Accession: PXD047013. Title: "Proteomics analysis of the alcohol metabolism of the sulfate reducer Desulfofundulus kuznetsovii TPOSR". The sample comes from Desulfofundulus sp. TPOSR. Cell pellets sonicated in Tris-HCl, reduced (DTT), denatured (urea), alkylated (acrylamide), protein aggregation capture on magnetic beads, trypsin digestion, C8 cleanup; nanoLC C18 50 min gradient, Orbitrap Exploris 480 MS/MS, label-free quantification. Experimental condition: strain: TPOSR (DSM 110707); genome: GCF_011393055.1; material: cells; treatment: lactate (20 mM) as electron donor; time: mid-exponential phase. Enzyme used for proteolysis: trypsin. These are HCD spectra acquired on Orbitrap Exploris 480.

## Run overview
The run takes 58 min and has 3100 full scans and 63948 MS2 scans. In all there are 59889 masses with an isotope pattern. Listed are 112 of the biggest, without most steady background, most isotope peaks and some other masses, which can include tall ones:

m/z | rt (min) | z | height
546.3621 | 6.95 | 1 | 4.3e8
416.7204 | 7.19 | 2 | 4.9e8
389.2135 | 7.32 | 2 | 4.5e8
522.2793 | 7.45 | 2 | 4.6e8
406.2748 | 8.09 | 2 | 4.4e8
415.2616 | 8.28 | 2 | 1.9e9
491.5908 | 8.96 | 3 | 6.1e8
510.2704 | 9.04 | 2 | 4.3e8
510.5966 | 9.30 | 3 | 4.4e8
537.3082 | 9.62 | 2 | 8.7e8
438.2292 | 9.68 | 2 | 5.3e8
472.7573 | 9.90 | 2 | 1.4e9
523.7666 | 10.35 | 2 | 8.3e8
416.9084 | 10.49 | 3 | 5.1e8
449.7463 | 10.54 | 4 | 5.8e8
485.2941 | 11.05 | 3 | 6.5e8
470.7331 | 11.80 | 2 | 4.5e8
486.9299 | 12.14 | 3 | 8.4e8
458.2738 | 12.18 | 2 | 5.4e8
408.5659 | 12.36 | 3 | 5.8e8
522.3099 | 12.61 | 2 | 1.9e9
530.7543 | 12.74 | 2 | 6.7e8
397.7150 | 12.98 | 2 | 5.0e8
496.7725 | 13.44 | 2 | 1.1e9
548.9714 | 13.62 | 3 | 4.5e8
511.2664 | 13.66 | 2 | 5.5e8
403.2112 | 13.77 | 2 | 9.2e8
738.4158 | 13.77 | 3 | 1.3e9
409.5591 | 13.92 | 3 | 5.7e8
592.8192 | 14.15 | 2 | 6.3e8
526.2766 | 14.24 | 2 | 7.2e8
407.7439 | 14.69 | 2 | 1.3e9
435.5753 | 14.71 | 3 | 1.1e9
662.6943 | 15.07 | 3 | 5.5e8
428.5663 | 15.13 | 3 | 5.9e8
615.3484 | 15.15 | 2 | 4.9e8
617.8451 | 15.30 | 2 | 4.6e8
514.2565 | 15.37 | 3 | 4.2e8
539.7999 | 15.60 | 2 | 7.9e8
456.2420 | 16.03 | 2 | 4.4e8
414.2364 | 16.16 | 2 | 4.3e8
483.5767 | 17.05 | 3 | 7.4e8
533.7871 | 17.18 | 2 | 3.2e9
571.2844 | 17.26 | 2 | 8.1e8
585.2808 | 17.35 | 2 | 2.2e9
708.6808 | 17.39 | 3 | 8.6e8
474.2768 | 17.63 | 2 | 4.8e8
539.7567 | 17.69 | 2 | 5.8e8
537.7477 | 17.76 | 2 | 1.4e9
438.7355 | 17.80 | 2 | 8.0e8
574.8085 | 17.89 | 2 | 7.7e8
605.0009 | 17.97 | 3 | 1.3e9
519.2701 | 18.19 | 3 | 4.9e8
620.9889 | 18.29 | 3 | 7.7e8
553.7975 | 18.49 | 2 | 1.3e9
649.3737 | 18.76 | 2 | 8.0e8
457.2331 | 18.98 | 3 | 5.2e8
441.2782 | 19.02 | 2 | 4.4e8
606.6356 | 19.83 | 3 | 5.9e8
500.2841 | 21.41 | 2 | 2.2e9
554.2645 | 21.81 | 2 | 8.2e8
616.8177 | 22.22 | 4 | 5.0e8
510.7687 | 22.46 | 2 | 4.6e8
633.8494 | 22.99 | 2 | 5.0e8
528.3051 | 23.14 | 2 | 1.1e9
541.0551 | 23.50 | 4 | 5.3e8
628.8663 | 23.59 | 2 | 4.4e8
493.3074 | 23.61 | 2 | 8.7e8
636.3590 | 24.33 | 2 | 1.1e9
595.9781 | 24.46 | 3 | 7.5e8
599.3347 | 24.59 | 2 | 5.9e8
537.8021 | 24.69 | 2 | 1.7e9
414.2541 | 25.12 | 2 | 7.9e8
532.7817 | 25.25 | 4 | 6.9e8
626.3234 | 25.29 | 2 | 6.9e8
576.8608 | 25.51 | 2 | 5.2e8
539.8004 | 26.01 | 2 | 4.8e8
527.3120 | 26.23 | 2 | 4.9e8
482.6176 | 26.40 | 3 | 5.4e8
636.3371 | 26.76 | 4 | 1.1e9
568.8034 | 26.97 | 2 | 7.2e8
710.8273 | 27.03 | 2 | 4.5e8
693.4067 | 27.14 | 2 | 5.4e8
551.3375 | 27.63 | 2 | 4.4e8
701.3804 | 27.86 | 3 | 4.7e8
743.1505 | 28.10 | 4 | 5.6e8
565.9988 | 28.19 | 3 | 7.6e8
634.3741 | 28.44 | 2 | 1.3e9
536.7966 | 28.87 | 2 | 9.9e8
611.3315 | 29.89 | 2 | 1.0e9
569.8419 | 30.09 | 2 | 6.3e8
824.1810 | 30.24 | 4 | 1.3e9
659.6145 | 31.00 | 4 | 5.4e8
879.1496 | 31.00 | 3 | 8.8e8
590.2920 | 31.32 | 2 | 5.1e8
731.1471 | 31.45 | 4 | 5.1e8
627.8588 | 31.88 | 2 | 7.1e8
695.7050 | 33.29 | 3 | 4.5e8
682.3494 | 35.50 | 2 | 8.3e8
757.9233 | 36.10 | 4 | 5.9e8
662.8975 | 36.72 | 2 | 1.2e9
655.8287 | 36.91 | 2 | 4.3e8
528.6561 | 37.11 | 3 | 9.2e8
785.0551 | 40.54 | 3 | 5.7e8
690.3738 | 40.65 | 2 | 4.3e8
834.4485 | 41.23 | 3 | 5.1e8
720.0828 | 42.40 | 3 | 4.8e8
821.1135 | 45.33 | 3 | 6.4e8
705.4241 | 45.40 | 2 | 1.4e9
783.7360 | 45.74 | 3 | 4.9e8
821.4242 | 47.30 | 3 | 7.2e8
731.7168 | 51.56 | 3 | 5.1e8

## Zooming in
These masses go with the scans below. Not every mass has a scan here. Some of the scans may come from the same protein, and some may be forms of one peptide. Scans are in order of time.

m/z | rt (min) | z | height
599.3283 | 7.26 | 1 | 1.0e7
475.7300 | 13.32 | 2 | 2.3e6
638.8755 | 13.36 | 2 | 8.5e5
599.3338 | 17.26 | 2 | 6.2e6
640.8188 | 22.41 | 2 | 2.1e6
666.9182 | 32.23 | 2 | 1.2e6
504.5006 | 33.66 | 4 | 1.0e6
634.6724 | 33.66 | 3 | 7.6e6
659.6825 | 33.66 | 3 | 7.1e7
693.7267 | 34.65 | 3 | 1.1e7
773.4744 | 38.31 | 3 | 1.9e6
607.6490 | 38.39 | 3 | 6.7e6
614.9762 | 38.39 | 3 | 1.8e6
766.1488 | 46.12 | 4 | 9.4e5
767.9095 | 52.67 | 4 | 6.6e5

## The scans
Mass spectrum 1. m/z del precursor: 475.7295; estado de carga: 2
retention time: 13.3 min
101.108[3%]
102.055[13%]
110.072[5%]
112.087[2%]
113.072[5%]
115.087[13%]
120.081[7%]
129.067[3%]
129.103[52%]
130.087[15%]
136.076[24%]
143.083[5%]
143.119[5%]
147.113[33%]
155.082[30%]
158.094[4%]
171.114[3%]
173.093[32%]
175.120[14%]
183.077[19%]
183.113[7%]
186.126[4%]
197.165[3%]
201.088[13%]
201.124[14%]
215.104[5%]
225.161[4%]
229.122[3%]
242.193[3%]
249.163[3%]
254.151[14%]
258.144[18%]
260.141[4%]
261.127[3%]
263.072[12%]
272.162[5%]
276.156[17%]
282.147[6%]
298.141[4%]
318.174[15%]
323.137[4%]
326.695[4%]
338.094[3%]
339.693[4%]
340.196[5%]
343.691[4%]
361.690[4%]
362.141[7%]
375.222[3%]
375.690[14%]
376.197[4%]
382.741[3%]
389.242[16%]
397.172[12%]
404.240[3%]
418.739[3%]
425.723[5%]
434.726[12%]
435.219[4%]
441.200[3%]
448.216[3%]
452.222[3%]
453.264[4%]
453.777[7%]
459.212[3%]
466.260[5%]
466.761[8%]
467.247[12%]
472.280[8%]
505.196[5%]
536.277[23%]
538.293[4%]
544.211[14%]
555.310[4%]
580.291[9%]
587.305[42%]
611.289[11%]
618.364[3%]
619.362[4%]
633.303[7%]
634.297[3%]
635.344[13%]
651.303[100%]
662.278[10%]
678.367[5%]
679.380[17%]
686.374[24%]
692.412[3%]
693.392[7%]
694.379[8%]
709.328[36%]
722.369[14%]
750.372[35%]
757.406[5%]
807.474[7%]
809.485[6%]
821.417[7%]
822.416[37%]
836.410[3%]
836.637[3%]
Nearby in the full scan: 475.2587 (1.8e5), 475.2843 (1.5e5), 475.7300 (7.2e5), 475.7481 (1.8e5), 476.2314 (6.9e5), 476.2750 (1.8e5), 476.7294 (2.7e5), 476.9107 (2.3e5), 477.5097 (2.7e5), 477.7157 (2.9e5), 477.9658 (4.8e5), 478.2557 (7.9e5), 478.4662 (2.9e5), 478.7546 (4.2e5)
Leading candidate: EAVDM(ox)LEK (secure, 99%)
Annotation: 101.108 imm K; 102.055 a1; 129.103 y1-H2O; 130.087 y1-NH3; 147.113 y1; 173.093 a2; 183.077 b2-H2O; 201.088 b2; 258.144 y2-H2O; 272.162 a3; 276.156 y2; 282.147 b3-H2O; 343.691 y6-CH4SO^2; 362.141 VDM(ox) internal; 375.690 y6^2; 389.242 y3; 397.172 b4-H2O; 472.280 y4-CH4SO; 505.196 DM(ox)LE internal; 536.277 y4; 544.211 b5-H2O; 587.305 y5-CH4SO; 651.303 y5; 686.374 y6-CH4SO; 750.372 y6; 821.417 y7

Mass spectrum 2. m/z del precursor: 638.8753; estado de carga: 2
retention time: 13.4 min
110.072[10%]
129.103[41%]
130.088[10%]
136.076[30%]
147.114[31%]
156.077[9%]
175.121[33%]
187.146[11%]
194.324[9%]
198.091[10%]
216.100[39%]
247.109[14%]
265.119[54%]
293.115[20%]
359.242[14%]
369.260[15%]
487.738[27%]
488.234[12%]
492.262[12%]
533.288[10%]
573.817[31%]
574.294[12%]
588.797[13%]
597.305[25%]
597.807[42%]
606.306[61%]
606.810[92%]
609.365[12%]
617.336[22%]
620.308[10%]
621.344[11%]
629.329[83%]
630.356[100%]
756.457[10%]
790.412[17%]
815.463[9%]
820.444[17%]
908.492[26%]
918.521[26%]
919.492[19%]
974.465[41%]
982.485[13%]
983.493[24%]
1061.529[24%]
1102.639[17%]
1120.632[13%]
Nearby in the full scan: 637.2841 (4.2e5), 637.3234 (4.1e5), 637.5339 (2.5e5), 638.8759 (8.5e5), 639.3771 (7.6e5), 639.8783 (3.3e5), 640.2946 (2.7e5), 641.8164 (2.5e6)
Leading candidate: VLRYKEELAR (probable, 90%)
Annotation: 136.076 imm Y; 175.121 y1; 359.242 y3; 369.260 b3; 617.336 y5; 630.356 p-NH3^2; 908.492 y7; 918.521 b7; 1102.639 b9

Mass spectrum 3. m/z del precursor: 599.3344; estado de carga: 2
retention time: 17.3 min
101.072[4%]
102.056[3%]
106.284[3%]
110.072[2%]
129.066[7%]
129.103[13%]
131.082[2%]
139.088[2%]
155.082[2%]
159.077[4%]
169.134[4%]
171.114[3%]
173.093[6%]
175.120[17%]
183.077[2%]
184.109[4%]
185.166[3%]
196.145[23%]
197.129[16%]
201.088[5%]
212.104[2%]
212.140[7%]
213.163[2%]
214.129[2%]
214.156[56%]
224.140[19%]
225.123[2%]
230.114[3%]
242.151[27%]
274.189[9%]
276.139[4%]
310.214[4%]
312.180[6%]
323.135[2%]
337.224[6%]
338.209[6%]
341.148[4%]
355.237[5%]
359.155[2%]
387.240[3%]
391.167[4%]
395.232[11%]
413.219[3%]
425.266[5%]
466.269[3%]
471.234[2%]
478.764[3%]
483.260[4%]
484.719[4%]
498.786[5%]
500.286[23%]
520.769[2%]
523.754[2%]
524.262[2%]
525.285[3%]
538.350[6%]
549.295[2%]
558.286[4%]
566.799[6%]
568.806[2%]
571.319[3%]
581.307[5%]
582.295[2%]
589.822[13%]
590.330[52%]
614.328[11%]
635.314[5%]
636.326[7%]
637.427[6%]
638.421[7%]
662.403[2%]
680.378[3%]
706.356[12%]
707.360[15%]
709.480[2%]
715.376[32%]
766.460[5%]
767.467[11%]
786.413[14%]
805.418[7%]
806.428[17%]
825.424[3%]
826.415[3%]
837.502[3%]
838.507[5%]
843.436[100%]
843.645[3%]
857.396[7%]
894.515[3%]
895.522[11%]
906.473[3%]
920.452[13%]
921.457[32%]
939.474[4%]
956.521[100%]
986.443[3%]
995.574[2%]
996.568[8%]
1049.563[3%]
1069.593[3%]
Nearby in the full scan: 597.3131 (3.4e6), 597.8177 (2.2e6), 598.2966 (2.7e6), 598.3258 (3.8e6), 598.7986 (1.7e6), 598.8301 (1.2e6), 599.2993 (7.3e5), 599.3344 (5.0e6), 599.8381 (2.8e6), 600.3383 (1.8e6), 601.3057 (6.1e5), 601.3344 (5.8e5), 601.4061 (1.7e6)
Leading candidate: QIIGATNPEVR (secure, 99%)
Annotation: 101.072 a1; 102.056 imm E; 129.066 GA internal; 155.082 AT-H2O internal; 171.114 IG internal; 173.093 AT internal; 175.120 y1; 184.109 NP-CO internal; 212.104 NP internal; 214.156 a2; 224.140 b2-H2O; 225.123 b2-NH3; 230.114 GAT internal; 242.151 b2; 274.189 y2; 323.135 NPE-H2O internal; 337.224 b3-H2O; 338.209 b3-NH3; 341.148 NPE internal; 355.237 b3; 395.232 b4-NH3; 413.219 y8-H2O^2; 466.269 b5-NH3; 478.764 y9^2; 483.260 y4-NH3; 500.286 y4; 590.330 p-H2O^2; 614.328 y5; 680.378 b7-H2O; 715.376 y6; 786.413 y7; 825.424 y8-H2O; 826.415 y8-NH3; 843.436 y8; 906.473 b9-H2O; 956.521 y9

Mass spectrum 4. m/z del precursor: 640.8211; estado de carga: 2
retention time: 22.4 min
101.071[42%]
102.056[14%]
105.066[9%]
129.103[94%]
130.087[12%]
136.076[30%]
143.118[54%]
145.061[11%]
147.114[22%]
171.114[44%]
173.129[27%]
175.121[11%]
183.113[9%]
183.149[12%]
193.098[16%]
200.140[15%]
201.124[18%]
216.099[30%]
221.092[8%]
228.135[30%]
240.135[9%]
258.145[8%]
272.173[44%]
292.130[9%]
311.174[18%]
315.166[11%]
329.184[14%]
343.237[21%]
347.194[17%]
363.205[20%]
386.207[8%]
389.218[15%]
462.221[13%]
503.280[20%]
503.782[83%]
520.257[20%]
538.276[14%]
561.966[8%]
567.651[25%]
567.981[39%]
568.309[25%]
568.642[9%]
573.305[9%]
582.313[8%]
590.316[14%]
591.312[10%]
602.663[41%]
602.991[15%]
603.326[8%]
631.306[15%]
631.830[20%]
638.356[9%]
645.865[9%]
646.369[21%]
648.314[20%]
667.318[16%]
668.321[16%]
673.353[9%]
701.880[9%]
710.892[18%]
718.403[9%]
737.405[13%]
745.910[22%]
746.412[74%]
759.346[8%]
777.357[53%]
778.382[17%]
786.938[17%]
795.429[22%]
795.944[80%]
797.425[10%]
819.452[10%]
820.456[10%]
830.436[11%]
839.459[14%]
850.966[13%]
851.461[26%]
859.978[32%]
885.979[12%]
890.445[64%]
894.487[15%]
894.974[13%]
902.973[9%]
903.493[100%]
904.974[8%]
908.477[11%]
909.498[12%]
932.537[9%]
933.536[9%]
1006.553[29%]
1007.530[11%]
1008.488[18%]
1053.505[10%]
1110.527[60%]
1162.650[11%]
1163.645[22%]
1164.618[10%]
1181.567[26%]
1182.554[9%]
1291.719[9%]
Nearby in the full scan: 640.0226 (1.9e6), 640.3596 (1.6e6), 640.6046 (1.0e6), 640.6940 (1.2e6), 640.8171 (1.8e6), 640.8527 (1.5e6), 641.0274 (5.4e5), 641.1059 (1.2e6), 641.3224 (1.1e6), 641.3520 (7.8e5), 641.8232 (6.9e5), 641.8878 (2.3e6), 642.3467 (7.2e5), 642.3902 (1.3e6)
Leading candidate: VAGYLEQMGGAKG (secure, 99%)
Annotation: 101.071 imm Q; 102.056 imm E; 136.076 imm Y; 143.118 a2; 171.114 b2; 200.140 a3; 228.135 b3; 258.145 y3-NH3; 292.130 AGY internal; 315.166 y4-NH3; 389.218 y5; 520.257 y6; 648.314 y7; 759.346 y8-H2O; 777.357 y8; 890.445 y9; 1053.505 y10; 1110.527 y11; 1181.567 y12

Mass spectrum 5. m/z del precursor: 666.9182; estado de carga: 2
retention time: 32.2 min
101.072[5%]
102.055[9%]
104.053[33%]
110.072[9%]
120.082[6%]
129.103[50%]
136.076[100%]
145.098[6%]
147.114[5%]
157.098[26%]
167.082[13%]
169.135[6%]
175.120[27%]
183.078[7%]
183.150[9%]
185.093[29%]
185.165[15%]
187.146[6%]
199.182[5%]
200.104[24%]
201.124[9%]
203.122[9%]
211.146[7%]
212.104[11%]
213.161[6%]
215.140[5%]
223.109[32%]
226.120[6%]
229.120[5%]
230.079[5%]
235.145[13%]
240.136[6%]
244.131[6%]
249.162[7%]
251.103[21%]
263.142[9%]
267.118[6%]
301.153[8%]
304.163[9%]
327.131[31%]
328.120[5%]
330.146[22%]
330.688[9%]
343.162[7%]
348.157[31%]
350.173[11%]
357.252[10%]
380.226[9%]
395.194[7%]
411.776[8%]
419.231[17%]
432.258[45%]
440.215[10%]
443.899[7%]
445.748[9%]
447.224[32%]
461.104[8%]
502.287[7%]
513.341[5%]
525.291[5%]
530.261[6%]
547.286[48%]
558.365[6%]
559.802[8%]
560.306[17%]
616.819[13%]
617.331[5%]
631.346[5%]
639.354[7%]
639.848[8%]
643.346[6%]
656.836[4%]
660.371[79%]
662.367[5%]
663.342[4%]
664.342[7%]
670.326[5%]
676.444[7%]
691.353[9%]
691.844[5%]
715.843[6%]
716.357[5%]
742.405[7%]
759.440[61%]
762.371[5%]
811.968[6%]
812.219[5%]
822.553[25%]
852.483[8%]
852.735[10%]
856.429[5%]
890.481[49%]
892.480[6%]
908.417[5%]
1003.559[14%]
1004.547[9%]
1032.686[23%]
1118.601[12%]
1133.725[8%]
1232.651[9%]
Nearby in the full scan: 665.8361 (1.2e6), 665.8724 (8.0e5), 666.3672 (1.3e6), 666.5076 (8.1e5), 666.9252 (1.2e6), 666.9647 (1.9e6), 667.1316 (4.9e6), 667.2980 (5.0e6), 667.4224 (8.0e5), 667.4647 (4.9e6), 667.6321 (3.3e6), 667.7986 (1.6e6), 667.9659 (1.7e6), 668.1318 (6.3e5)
Leading candidate: AQTPLPVIGVPIK (uncertain, 60%)
Annotation: 101.072 imm Q; 129.103 y1-H2O; 147.114 y1; 183.078 b2-NH3; 200.104 b2; 301.153 b3; 357.252 y3; 411.776 y8^2; 513.341 y5; 558.365 y11-H2O^2; 822.553 y8; 1032.686 y10; 1133.725 y11

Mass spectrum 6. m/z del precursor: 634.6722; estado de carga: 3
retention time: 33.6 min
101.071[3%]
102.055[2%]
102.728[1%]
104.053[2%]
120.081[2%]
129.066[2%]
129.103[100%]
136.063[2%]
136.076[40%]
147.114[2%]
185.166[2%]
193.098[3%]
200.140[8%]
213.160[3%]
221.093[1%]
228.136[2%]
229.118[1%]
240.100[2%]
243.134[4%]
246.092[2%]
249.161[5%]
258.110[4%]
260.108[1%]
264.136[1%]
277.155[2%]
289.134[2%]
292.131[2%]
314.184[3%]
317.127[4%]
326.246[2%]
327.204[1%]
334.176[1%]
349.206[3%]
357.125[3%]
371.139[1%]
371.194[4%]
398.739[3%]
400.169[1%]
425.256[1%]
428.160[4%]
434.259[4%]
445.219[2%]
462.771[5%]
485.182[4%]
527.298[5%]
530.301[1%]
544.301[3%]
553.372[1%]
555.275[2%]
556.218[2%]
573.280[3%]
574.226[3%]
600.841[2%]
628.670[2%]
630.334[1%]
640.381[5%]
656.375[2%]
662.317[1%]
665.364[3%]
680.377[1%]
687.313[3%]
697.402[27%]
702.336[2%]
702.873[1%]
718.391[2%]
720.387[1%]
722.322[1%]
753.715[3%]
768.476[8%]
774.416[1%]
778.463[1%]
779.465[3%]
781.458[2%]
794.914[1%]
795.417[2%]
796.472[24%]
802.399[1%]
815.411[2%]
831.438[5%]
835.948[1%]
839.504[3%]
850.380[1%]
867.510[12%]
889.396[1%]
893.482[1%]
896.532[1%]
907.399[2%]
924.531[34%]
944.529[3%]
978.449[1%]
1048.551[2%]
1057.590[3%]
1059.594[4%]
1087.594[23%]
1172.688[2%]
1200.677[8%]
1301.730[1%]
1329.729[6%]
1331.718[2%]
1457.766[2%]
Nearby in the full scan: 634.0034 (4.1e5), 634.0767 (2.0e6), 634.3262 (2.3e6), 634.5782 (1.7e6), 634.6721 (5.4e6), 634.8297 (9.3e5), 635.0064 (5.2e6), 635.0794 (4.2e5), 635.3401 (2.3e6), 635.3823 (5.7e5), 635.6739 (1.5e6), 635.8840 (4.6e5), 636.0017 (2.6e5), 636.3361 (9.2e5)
Leading candidate: no peptide assigned

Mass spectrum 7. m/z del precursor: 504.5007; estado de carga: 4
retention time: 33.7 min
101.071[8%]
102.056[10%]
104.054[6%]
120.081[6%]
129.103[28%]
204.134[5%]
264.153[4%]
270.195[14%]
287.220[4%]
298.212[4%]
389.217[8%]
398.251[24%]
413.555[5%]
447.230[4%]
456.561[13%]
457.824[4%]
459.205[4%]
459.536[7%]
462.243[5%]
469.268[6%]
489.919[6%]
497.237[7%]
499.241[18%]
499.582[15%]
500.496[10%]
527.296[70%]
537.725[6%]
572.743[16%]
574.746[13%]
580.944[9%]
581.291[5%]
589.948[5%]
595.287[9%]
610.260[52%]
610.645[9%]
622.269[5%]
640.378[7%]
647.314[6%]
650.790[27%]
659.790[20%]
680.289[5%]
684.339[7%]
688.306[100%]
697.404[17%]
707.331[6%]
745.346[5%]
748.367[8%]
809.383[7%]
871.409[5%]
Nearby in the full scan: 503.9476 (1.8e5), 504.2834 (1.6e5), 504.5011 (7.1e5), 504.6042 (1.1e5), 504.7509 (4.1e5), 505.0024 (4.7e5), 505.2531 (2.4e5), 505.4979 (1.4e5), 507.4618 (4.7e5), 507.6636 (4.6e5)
Leading candidate: RLQELGVAGYLEQMGGAKG plus a calcium ion in place of two protons (+37.947 Da), site not determined (probable, 90%)
Annotation: 101.071 imm Q; 102.056 imm E; 104.054 imm M; 204.134 y2; 264.153 b4^2; 270.195 b2; 389.217 y5; 398.251 b3; 527.296 b4; 537.725 y10-NH3^2; 574.746 y11^2; 610.260 y12^2; 640.378 b5; 647.314 b18^3; 650.790 y13-H2O^2; 659.790 y13^2; 684.339 b12^2; 688.306 y14^2; 697.404 b6; 748.367 b13^2

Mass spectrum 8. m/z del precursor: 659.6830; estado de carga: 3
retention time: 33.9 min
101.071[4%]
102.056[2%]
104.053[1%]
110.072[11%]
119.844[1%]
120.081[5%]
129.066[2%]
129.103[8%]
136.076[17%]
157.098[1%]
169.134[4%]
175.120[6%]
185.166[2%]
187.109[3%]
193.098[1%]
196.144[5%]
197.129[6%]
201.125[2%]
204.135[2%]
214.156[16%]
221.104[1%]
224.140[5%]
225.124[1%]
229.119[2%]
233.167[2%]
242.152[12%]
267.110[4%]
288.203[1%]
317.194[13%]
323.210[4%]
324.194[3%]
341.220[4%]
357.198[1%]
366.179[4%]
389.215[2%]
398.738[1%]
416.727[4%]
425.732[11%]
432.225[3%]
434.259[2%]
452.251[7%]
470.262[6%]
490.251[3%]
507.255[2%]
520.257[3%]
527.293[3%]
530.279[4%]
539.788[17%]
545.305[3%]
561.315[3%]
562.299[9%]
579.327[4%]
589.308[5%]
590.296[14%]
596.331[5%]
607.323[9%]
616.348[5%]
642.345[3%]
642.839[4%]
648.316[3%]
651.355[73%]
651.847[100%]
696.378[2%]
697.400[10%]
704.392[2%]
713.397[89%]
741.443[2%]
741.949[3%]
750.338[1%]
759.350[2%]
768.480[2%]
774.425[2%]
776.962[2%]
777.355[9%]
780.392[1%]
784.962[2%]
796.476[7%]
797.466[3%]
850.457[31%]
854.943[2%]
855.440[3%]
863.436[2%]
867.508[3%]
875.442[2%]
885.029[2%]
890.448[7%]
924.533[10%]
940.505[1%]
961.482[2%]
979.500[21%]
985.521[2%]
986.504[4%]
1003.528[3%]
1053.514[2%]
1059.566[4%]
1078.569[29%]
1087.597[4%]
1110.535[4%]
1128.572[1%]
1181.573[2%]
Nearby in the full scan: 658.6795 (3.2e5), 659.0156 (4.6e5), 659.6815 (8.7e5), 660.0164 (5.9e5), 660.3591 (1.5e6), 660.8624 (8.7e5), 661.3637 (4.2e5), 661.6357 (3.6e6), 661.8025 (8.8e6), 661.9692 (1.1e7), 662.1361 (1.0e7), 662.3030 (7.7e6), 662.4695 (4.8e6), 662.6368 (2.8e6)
Compared with scan 7, the neutral mass is about 37.95 Da lighter. Shared peaks include scan 7's b4, b6, y2 and y5.
Leading candidate: RLQELGVAGYLEQMGGAKG (probable, 90%)
Annotation: 101.071 imm Q; 102.056 imm E; 104.053 imm M; 136.076 imm Y; 187.109 y2-NH3; 204.135 y2; 389.215 y5; 398.738 b7^2; 434.259 b8^2; 520.257 y6; 527.293 b4; 648.316 y7; 697.400 b6; 759.350 y8-H2O; 768.480 a7; 777.355 y8; 796.476 b7; 867.508 b8; 890.448 y9; 924.533 b9; 1053.514 y10; 1087.597 b10; 1110.535 y11; 1181.573 y12

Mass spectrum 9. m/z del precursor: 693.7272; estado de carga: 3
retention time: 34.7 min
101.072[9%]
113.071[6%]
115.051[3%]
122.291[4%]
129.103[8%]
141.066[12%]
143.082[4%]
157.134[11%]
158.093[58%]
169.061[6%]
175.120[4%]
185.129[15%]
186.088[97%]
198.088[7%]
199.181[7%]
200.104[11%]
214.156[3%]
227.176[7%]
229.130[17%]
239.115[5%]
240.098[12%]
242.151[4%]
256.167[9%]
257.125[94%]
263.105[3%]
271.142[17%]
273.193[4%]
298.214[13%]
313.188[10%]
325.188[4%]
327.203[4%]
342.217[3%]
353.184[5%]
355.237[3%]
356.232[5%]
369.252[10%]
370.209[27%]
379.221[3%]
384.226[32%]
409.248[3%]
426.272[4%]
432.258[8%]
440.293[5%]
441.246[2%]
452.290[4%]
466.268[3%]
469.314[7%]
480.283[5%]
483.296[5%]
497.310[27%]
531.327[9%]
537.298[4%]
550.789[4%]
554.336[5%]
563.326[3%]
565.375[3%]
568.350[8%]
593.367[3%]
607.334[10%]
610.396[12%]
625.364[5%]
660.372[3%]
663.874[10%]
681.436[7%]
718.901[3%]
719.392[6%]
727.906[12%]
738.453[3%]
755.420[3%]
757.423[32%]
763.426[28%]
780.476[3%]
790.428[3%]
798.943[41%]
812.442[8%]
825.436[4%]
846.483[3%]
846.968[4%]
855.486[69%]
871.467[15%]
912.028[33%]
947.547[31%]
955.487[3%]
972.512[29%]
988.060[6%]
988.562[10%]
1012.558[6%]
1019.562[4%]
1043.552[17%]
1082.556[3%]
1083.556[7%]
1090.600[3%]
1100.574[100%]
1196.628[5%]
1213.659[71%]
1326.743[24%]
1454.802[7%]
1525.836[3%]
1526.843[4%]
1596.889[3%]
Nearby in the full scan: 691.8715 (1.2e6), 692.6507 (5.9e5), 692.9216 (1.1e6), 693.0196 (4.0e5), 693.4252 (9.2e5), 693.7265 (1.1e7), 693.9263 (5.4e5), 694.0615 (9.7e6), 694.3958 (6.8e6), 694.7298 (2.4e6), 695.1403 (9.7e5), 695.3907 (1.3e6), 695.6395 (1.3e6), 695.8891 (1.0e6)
Leading candidate: NAAILAAQIIGATNPEVREK (secure, 99%)
Annotation: 101.072 imm Q; 129.103 y1-H2O; 143.082 AA internal; 157.134 AI-CO internal; 158.093 a2; 169.061 b2-NH3; 185.129 AI internal; 186.088 b2; 199.181 IL-CO internal; 200.104 AQ internal; 214.156 QI-CO internal; 227.176 IL internal; 229.130 a3; 239.115 b3-H2O; 240.098 b3-NH3; 242.151 QI internal; 256.167 AAI internal; 257.125 b3; 271.142 AAQ internal; 298.214 AIL internal; 313.188 AQI internal; 342.217 a4; 353.184 b4-NH3; 355.237 QII internal; 369.252 AAIL internal; 370.209 b4; 384.226 LAAQ internal; 426.272 AQII internal; 432.258 y3; 466.268 b5-NH3; 483.296 b5; 531.327 y4; 550.789 y10^2; 554.336 b6; 607.334 y11^2; 625.364 b7; 660.372 y5; 663.874 y12^2; 718.901 y13-H2O^2; 719.392 y13-NH3^2; 727.906 y13^2; 757.423 y6; 763.426 y14^2; 790.428 y15-NH3^2; 798.943 y15^2; 846.483 y16-H2O^2; 846.968 y16-NH3^2; 855.486 y16^2; 871.467 y7; 912.028 y17^2; 947.547 y18^2; 955.487 y8-NH3; 972.512 y8; 1043.552 y9; 1082.556 y10-H2O; 1083.556 y10-NH3; 1100.574 y10; 1196.628 y11-NH3; 1213.659 y11; 1326.743 y12; 1454.802 y13; 1525.836 y14; 1526.843 y14 M+1; 1596.889 y15

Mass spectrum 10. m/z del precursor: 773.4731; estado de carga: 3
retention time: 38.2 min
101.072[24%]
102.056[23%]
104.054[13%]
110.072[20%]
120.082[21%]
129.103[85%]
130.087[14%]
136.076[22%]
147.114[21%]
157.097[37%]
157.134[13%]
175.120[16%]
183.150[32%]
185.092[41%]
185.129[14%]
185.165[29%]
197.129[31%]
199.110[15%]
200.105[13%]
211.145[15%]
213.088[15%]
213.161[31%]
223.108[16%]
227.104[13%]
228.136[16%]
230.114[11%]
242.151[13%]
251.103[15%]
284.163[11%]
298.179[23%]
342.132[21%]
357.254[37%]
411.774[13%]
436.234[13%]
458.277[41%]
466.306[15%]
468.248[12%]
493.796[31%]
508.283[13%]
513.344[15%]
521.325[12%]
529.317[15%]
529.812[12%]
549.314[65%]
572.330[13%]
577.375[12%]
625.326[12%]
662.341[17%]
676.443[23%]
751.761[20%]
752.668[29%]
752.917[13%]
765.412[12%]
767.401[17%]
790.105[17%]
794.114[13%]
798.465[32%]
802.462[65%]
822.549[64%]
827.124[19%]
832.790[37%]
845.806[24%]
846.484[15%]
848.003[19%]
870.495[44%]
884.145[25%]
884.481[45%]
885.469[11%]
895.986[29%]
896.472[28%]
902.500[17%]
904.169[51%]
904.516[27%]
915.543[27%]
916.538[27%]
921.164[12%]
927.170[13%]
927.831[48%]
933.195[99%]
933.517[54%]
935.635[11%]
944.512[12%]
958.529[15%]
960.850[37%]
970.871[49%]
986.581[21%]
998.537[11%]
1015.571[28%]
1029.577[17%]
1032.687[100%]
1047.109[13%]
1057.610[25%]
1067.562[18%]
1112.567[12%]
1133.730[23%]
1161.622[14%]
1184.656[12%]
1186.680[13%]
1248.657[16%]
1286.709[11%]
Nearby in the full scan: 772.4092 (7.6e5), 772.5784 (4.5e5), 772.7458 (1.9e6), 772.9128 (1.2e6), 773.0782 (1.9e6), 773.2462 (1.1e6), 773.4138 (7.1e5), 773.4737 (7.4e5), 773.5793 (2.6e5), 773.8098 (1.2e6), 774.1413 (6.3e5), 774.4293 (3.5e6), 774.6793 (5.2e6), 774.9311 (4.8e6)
Leading candidate: GVAAHLPGVIAAQTPLPVIGVPIK (secure, 99%)
Annotation: 101.072 imm Q; 110.072 imm H; 129.103 a2; 130.087 y1-NH3; 147.114 y1; 157.097 b2; 228.136 b3; 242.151 VAA internal; 357.254 y3; 411.774 y8^2; 436.234 b5; 458.277 b10^2; 466.306 PVIGV internal; 493.796 b11^2; 513.344 y5; 521.325 a6; 529.317 b12^2; 549.314 b6; 577.375 PLPVIG internal; 802.462 b9; 822.549 y8; 915.543 b10; 916.538 b10 M+1; 935.635 y9; 986.581 b11; 1032.687 y10; 1057.610 b12; 1133.730 y11; 1286.709 b14

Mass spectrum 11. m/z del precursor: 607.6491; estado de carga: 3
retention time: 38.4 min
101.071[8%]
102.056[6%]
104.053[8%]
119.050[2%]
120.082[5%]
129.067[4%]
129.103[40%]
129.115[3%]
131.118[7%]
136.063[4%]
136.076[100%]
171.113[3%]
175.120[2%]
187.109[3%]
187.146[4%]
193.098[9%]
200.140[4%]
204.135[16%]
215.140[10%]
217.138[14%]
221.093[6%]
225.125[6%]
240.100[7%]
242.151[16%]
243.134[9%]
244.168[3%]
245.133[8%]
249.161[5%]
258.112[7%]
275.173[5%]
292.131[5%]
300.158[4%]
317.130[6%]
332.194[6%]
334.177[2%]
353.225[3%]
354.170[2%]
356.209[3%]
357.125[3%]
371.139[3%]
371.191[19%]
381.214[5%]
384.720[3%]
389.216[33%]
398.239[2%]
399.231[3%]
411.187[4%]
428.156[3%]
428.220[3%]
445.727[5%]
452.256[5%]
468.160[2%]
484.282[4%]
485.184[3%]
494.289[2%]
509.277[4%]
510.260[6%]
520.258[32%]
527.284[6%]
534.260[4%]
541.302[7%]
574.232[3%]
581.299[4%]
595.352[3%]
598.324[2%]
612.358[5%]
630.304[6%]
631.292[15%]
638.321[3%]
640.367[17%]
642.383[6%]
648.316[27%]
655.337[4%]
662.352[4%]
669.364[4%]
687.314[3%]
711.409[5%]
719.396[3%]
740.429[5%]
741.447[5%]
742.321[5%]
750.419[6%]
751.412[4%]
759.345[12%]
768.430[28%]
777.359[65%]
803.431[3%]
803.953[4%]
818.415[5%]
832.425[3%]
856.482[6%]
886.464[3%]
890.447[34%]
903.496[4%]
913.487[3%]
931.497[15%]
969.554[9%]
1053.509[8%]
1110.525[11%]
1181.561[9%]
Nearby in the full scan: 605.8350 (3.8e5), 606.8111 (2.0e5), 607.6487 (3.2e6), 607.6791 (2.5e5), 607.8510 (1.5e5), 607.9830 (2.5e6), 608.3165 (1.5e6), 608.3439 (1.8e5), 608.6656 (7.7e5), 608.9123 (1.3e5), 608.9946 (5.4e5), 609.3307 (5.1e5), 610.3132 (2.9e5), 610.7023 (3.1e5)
Against scan 8, this peptide measures about 156.10 Da lighter. The peaks in common include that scan's y5, y6, y7, y8, y9, y10, y11 and y12. Moved by the same mass: scan 8's b4 to 371.191 (b3 here), b6 to 541.302 (b5 here), b7 to 640.367 (b6 here), b8 to 711.409 (b7 here), b9 to 768.430 (b8 here).
Leading candidate: LQELGVAGYLEQMGGAKG (secure, 99%)
Annotation: 101.071 imm Q; 102.056 imm E; 104.053 imm M; 129.067 AG internal; 136.076 imm Y; 171.113 LG internal; 187.109 y2-NH3; 193.098 GY-CO internal; 200.140 AK internal; 204.135 y2; 215.140 EL-CO internal; 221.093 GY internal; 225.125 b2-NH3; 240.100 QE-H2O internal; 242.151 b2; 243.134 EL internal; 258.112 QE internal; 275.173 y3; 292.131 AGY internal; 300.158 ELG internal; 317.130 QMG internal; 332.194 y4; 334.177 GYL internal; 354.170 b3-NH3; 371.191 b3; 389.216 y5; 428.220 QELG internal; 445.727 y9^2; 484.282 b4; 520.258 y6; 534.260 YLEQ internal; 541.302 b5; 631.292 y7-NH3; 640.367 b6; 648.316 y7; 711.409 b7; 740.429 a8; 750.419 b8-H2O; 759.345 y8-H2O; 768.430 b8; 777.359 y8; 890.447 y9; 903.496 a9; 913.487 b9-H2O; 931.497 b9; 1053.509 y10; 1110.525 y11; 1181.561 y12

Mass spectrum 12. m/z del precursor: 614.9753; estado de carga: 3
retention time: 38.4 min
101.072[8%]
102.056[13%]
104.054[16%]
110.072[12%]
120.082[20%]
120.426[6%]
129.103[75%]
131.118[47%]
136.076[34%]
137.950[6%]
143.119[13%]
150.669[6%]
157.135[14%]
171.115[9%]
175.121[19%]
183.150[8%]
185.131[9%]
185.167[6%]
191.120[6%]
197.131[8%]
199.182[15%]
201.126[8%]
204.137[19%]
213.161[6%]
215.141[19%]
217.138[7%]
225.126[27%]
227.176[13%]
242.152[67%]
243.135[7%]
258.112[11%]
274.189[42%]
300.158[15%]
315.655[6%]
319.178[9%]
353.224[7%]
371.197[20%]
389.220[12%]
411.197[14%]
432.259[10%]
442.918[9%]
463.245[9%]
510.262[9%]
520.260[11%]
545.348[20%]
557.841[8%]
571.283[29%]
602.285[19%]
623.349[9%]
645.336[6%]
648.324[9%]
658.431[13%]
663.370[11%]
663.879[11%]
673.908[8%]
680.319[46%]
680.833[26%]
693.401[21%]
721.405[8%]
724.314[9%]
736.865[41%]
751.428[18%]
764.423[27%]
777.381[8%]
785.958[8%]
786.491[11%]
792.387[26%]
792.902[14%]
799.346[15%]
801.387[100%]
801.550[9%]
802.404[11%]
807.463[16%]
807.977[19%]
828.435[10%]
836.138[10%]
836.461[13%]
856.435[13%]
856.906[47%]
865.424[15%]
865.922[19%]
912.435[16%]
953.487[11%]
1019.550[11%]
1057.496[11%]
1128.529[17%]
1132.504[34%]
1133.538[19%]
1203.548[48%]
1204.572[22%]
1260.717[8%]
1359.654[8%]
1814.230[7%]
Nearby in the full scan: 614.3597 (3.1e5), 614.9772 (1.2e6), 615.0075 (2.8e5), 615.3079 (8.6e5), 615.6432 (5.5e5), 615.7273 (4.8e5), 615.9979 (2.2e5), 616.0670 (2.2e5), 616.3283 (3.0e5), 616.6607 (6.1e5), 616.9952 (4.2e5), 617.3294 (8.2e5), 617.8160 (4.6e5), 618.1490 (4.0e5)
Relative to scan 11, this peptide measures about 21.98 Da heavier. The peaks in common include that scan's b2, b3, y2, y5, y6 and y7. Moved by the same mass: scan 11's y8 to 799.346, y9 to 912.435, y11 to 1132.504, y12 to 1203.548.
Leading candidate: LQELGVAGYLEQMGGAKG, carrying a sodium ion in place of a proton (+21.982 Da) at an undetermined site (probable, 90%)
Annotation: 101.072 imm Q; 102.056 imm E; 104.054 imm M; 136.076 imm Y; 143.119 LG-CO internal; 171.115 LG internal; 204.137 y2; 215.141 EL-CO internal; 225.126 b2-NH3; 242.152 b2; 243.135 EL internal; 258.112 QE internal; 300.158 ELG internal; 371.197 b3; 389.220 y5; 520.260 y6; 602.285 y12^2; 623.349 b6-NH3; 648.324 y7; 680.319 y14^2; 693.401 b7-H2O; 736.865 y15^2; 792.387 y16-H2O^2; 799.346 y8; 801.387 y16^2; 856.906 y17-NH3^2; 865.424 y17^2; 865.922 y17^2 M+1; 912.435 y9; 1057.496 y10-H2O; 1132.504 y11; 1203.548 y12; 1359.654 y14

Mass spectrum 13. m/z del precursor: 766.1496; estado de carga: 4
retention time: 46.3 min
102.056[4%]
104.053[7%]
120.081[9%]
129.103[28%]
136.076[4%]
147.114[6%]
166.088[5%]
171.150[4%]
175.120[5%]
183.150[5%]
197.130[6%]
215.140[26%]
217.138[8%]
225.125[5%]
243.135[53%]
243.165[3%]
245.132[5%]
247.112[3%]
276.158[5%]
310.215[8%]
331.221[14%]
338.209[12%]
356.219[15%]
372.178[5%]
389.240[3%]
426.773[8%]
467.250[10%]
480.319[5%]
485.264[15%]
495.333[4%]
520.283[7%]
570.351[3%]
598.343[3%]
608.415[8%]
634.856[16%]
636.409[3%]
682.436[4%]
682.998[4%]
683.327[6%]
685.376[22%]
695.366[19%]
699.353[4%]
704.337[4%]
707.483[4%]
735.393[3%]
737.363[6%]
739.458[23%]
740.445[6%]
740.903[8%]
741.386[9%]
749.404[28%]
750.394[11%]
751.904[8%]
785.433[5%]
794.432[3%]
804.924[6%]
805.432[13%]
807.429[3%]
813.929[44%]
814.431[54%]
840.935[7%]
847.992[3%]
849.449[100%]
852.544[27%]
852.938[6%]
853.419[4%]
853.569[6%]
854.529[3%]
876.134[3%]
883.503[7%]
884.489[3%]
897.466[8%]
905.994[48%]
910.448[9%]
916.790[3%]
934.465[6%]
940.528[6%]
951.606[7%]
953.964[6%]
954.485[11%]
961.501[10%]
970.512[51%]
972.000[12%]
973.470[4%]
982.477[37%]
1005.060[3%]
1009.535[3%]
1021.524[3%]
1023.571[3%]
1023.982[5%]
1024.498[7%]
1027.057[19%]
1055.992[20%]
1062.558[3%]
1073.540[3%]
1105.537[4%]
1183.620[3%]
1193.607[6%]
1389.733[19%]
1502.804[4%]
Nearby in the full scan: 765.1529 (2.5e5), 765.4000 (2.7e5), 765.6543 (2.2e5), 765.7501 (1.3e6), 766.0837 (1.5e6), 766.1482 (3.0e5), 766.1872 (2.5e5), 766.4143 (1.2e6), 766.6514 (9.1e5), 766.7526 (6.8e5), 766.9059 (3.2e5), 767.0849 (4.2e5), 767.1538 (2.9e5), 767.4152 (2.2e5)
Leading candidate: no confident match

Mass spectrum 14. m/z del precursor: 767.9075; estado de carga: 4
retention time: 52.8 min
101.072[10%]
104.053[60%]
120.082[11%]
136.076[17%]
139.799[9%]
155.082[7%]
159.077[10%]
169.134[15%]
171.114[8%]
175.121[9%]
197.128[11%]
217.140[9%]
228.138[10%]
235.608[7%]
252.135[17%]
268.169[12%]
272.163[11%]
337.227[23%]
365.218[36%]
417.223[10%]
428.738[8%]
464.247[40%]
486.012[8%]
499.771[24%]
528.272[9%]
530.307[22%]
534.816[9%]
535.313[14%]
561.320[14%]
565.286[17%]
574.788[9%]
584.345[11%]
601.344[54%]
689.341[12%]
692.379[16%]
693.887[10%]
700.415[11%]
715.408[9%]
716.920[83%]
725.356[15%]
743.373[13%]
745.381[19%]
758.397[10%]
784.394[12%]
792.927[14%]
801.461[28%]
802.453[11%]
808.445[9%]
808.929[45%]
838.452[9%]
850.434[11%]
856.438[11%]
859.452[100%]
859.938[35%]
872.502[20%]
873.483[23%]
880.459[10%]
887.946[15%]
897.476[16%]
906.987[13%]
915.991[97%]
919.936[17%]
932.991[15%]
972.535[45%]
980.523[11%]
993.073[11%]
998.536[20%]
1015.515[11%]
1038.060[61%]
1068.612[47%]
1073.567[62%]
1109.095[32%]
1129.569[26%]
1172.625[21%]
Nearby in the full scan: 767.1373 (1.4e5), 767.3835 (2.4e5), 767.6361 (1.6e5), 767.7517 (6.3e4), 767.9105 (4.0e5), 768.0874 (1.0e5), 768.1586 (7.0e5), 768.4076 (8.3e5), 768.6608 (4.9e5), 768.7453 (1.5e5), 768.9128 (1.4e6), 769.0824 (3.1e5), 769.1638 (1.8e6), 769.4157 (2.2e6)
Leading candidate: SGPLSGVDALYSMVQMPPGIPVATVAINGAR (probable, 90%)
Annotation: 101.072 imm Q; 104.053 imm M; 136.076 imm Y; 175.121 y1; 252.135 PPG internal; 268.169 GPL internal; 272.163 VAT internal; 365.218 PPGI internal; 417.223 y4; 530.307 y5; 534.816 y11^2; 601.344 y6; 700.415 y7; 716.920 y15^2; 784.394 b9; 801.461 y8; 872.502 y9; 897.476 b10; 1068.612 y11; 1129.569 b12-H2O

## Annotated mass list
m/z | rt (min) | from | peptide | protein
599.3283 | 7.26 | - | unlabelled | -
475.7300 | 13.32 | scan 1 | EAVDM(ox)LEK | purE
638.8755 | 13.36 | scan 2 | VLRYKEELAR | purE
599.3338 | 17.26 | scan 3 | QIIGATNPEVR | purE
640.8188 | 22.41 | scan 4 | VAGYLEQMGGAKG | purE
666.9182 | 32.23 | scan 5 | AQTPLPVIGVPIK (uncertain) | purE, if the peptide is right
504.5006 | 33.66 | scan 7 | RLQELGVAGYLEQMGGAKG, carrying a calcium ion in place of two protons (+37.947 Da) at an undetermined site | purE
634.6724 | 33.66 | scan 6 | unlabelled | -
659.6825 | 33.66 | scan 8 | RLQELGVAGYLEQMGGAKG | purE
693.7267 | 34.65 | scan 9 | NAAILAAQIIGATNPEVREK | purE
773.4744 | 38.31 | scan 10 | GVAAHLPGVIAAQTPLPVIGVPIK | purE
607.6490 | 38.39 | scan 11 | LQELGVAGYLEQMGGAKG | purE
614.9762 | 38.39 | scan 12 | LQELGVAGYLEQMGGAKG with a sodium ion in place of a proton (+21.982 Da) (unlocalised) | purE
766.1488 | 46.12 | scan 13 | unlabelled | -
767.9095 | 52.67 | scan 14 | SGPLSGVDALYSMVQMPPGIPVATVAINGAR | purE

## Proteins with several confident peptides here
- Scans 1, 2, 3, 4, 7, 8, 9, 10, 11, 12 and 14: 9 peptides of N5-carboxyaminoimidazole ribonucleotide mutase (purE, A0A1M6IVV6, Desulfofundulus thermosubterraneus). These scans cover residues 21-28, 67-151 and 159-177 of its 177 residues. Scan 5 may belong here too.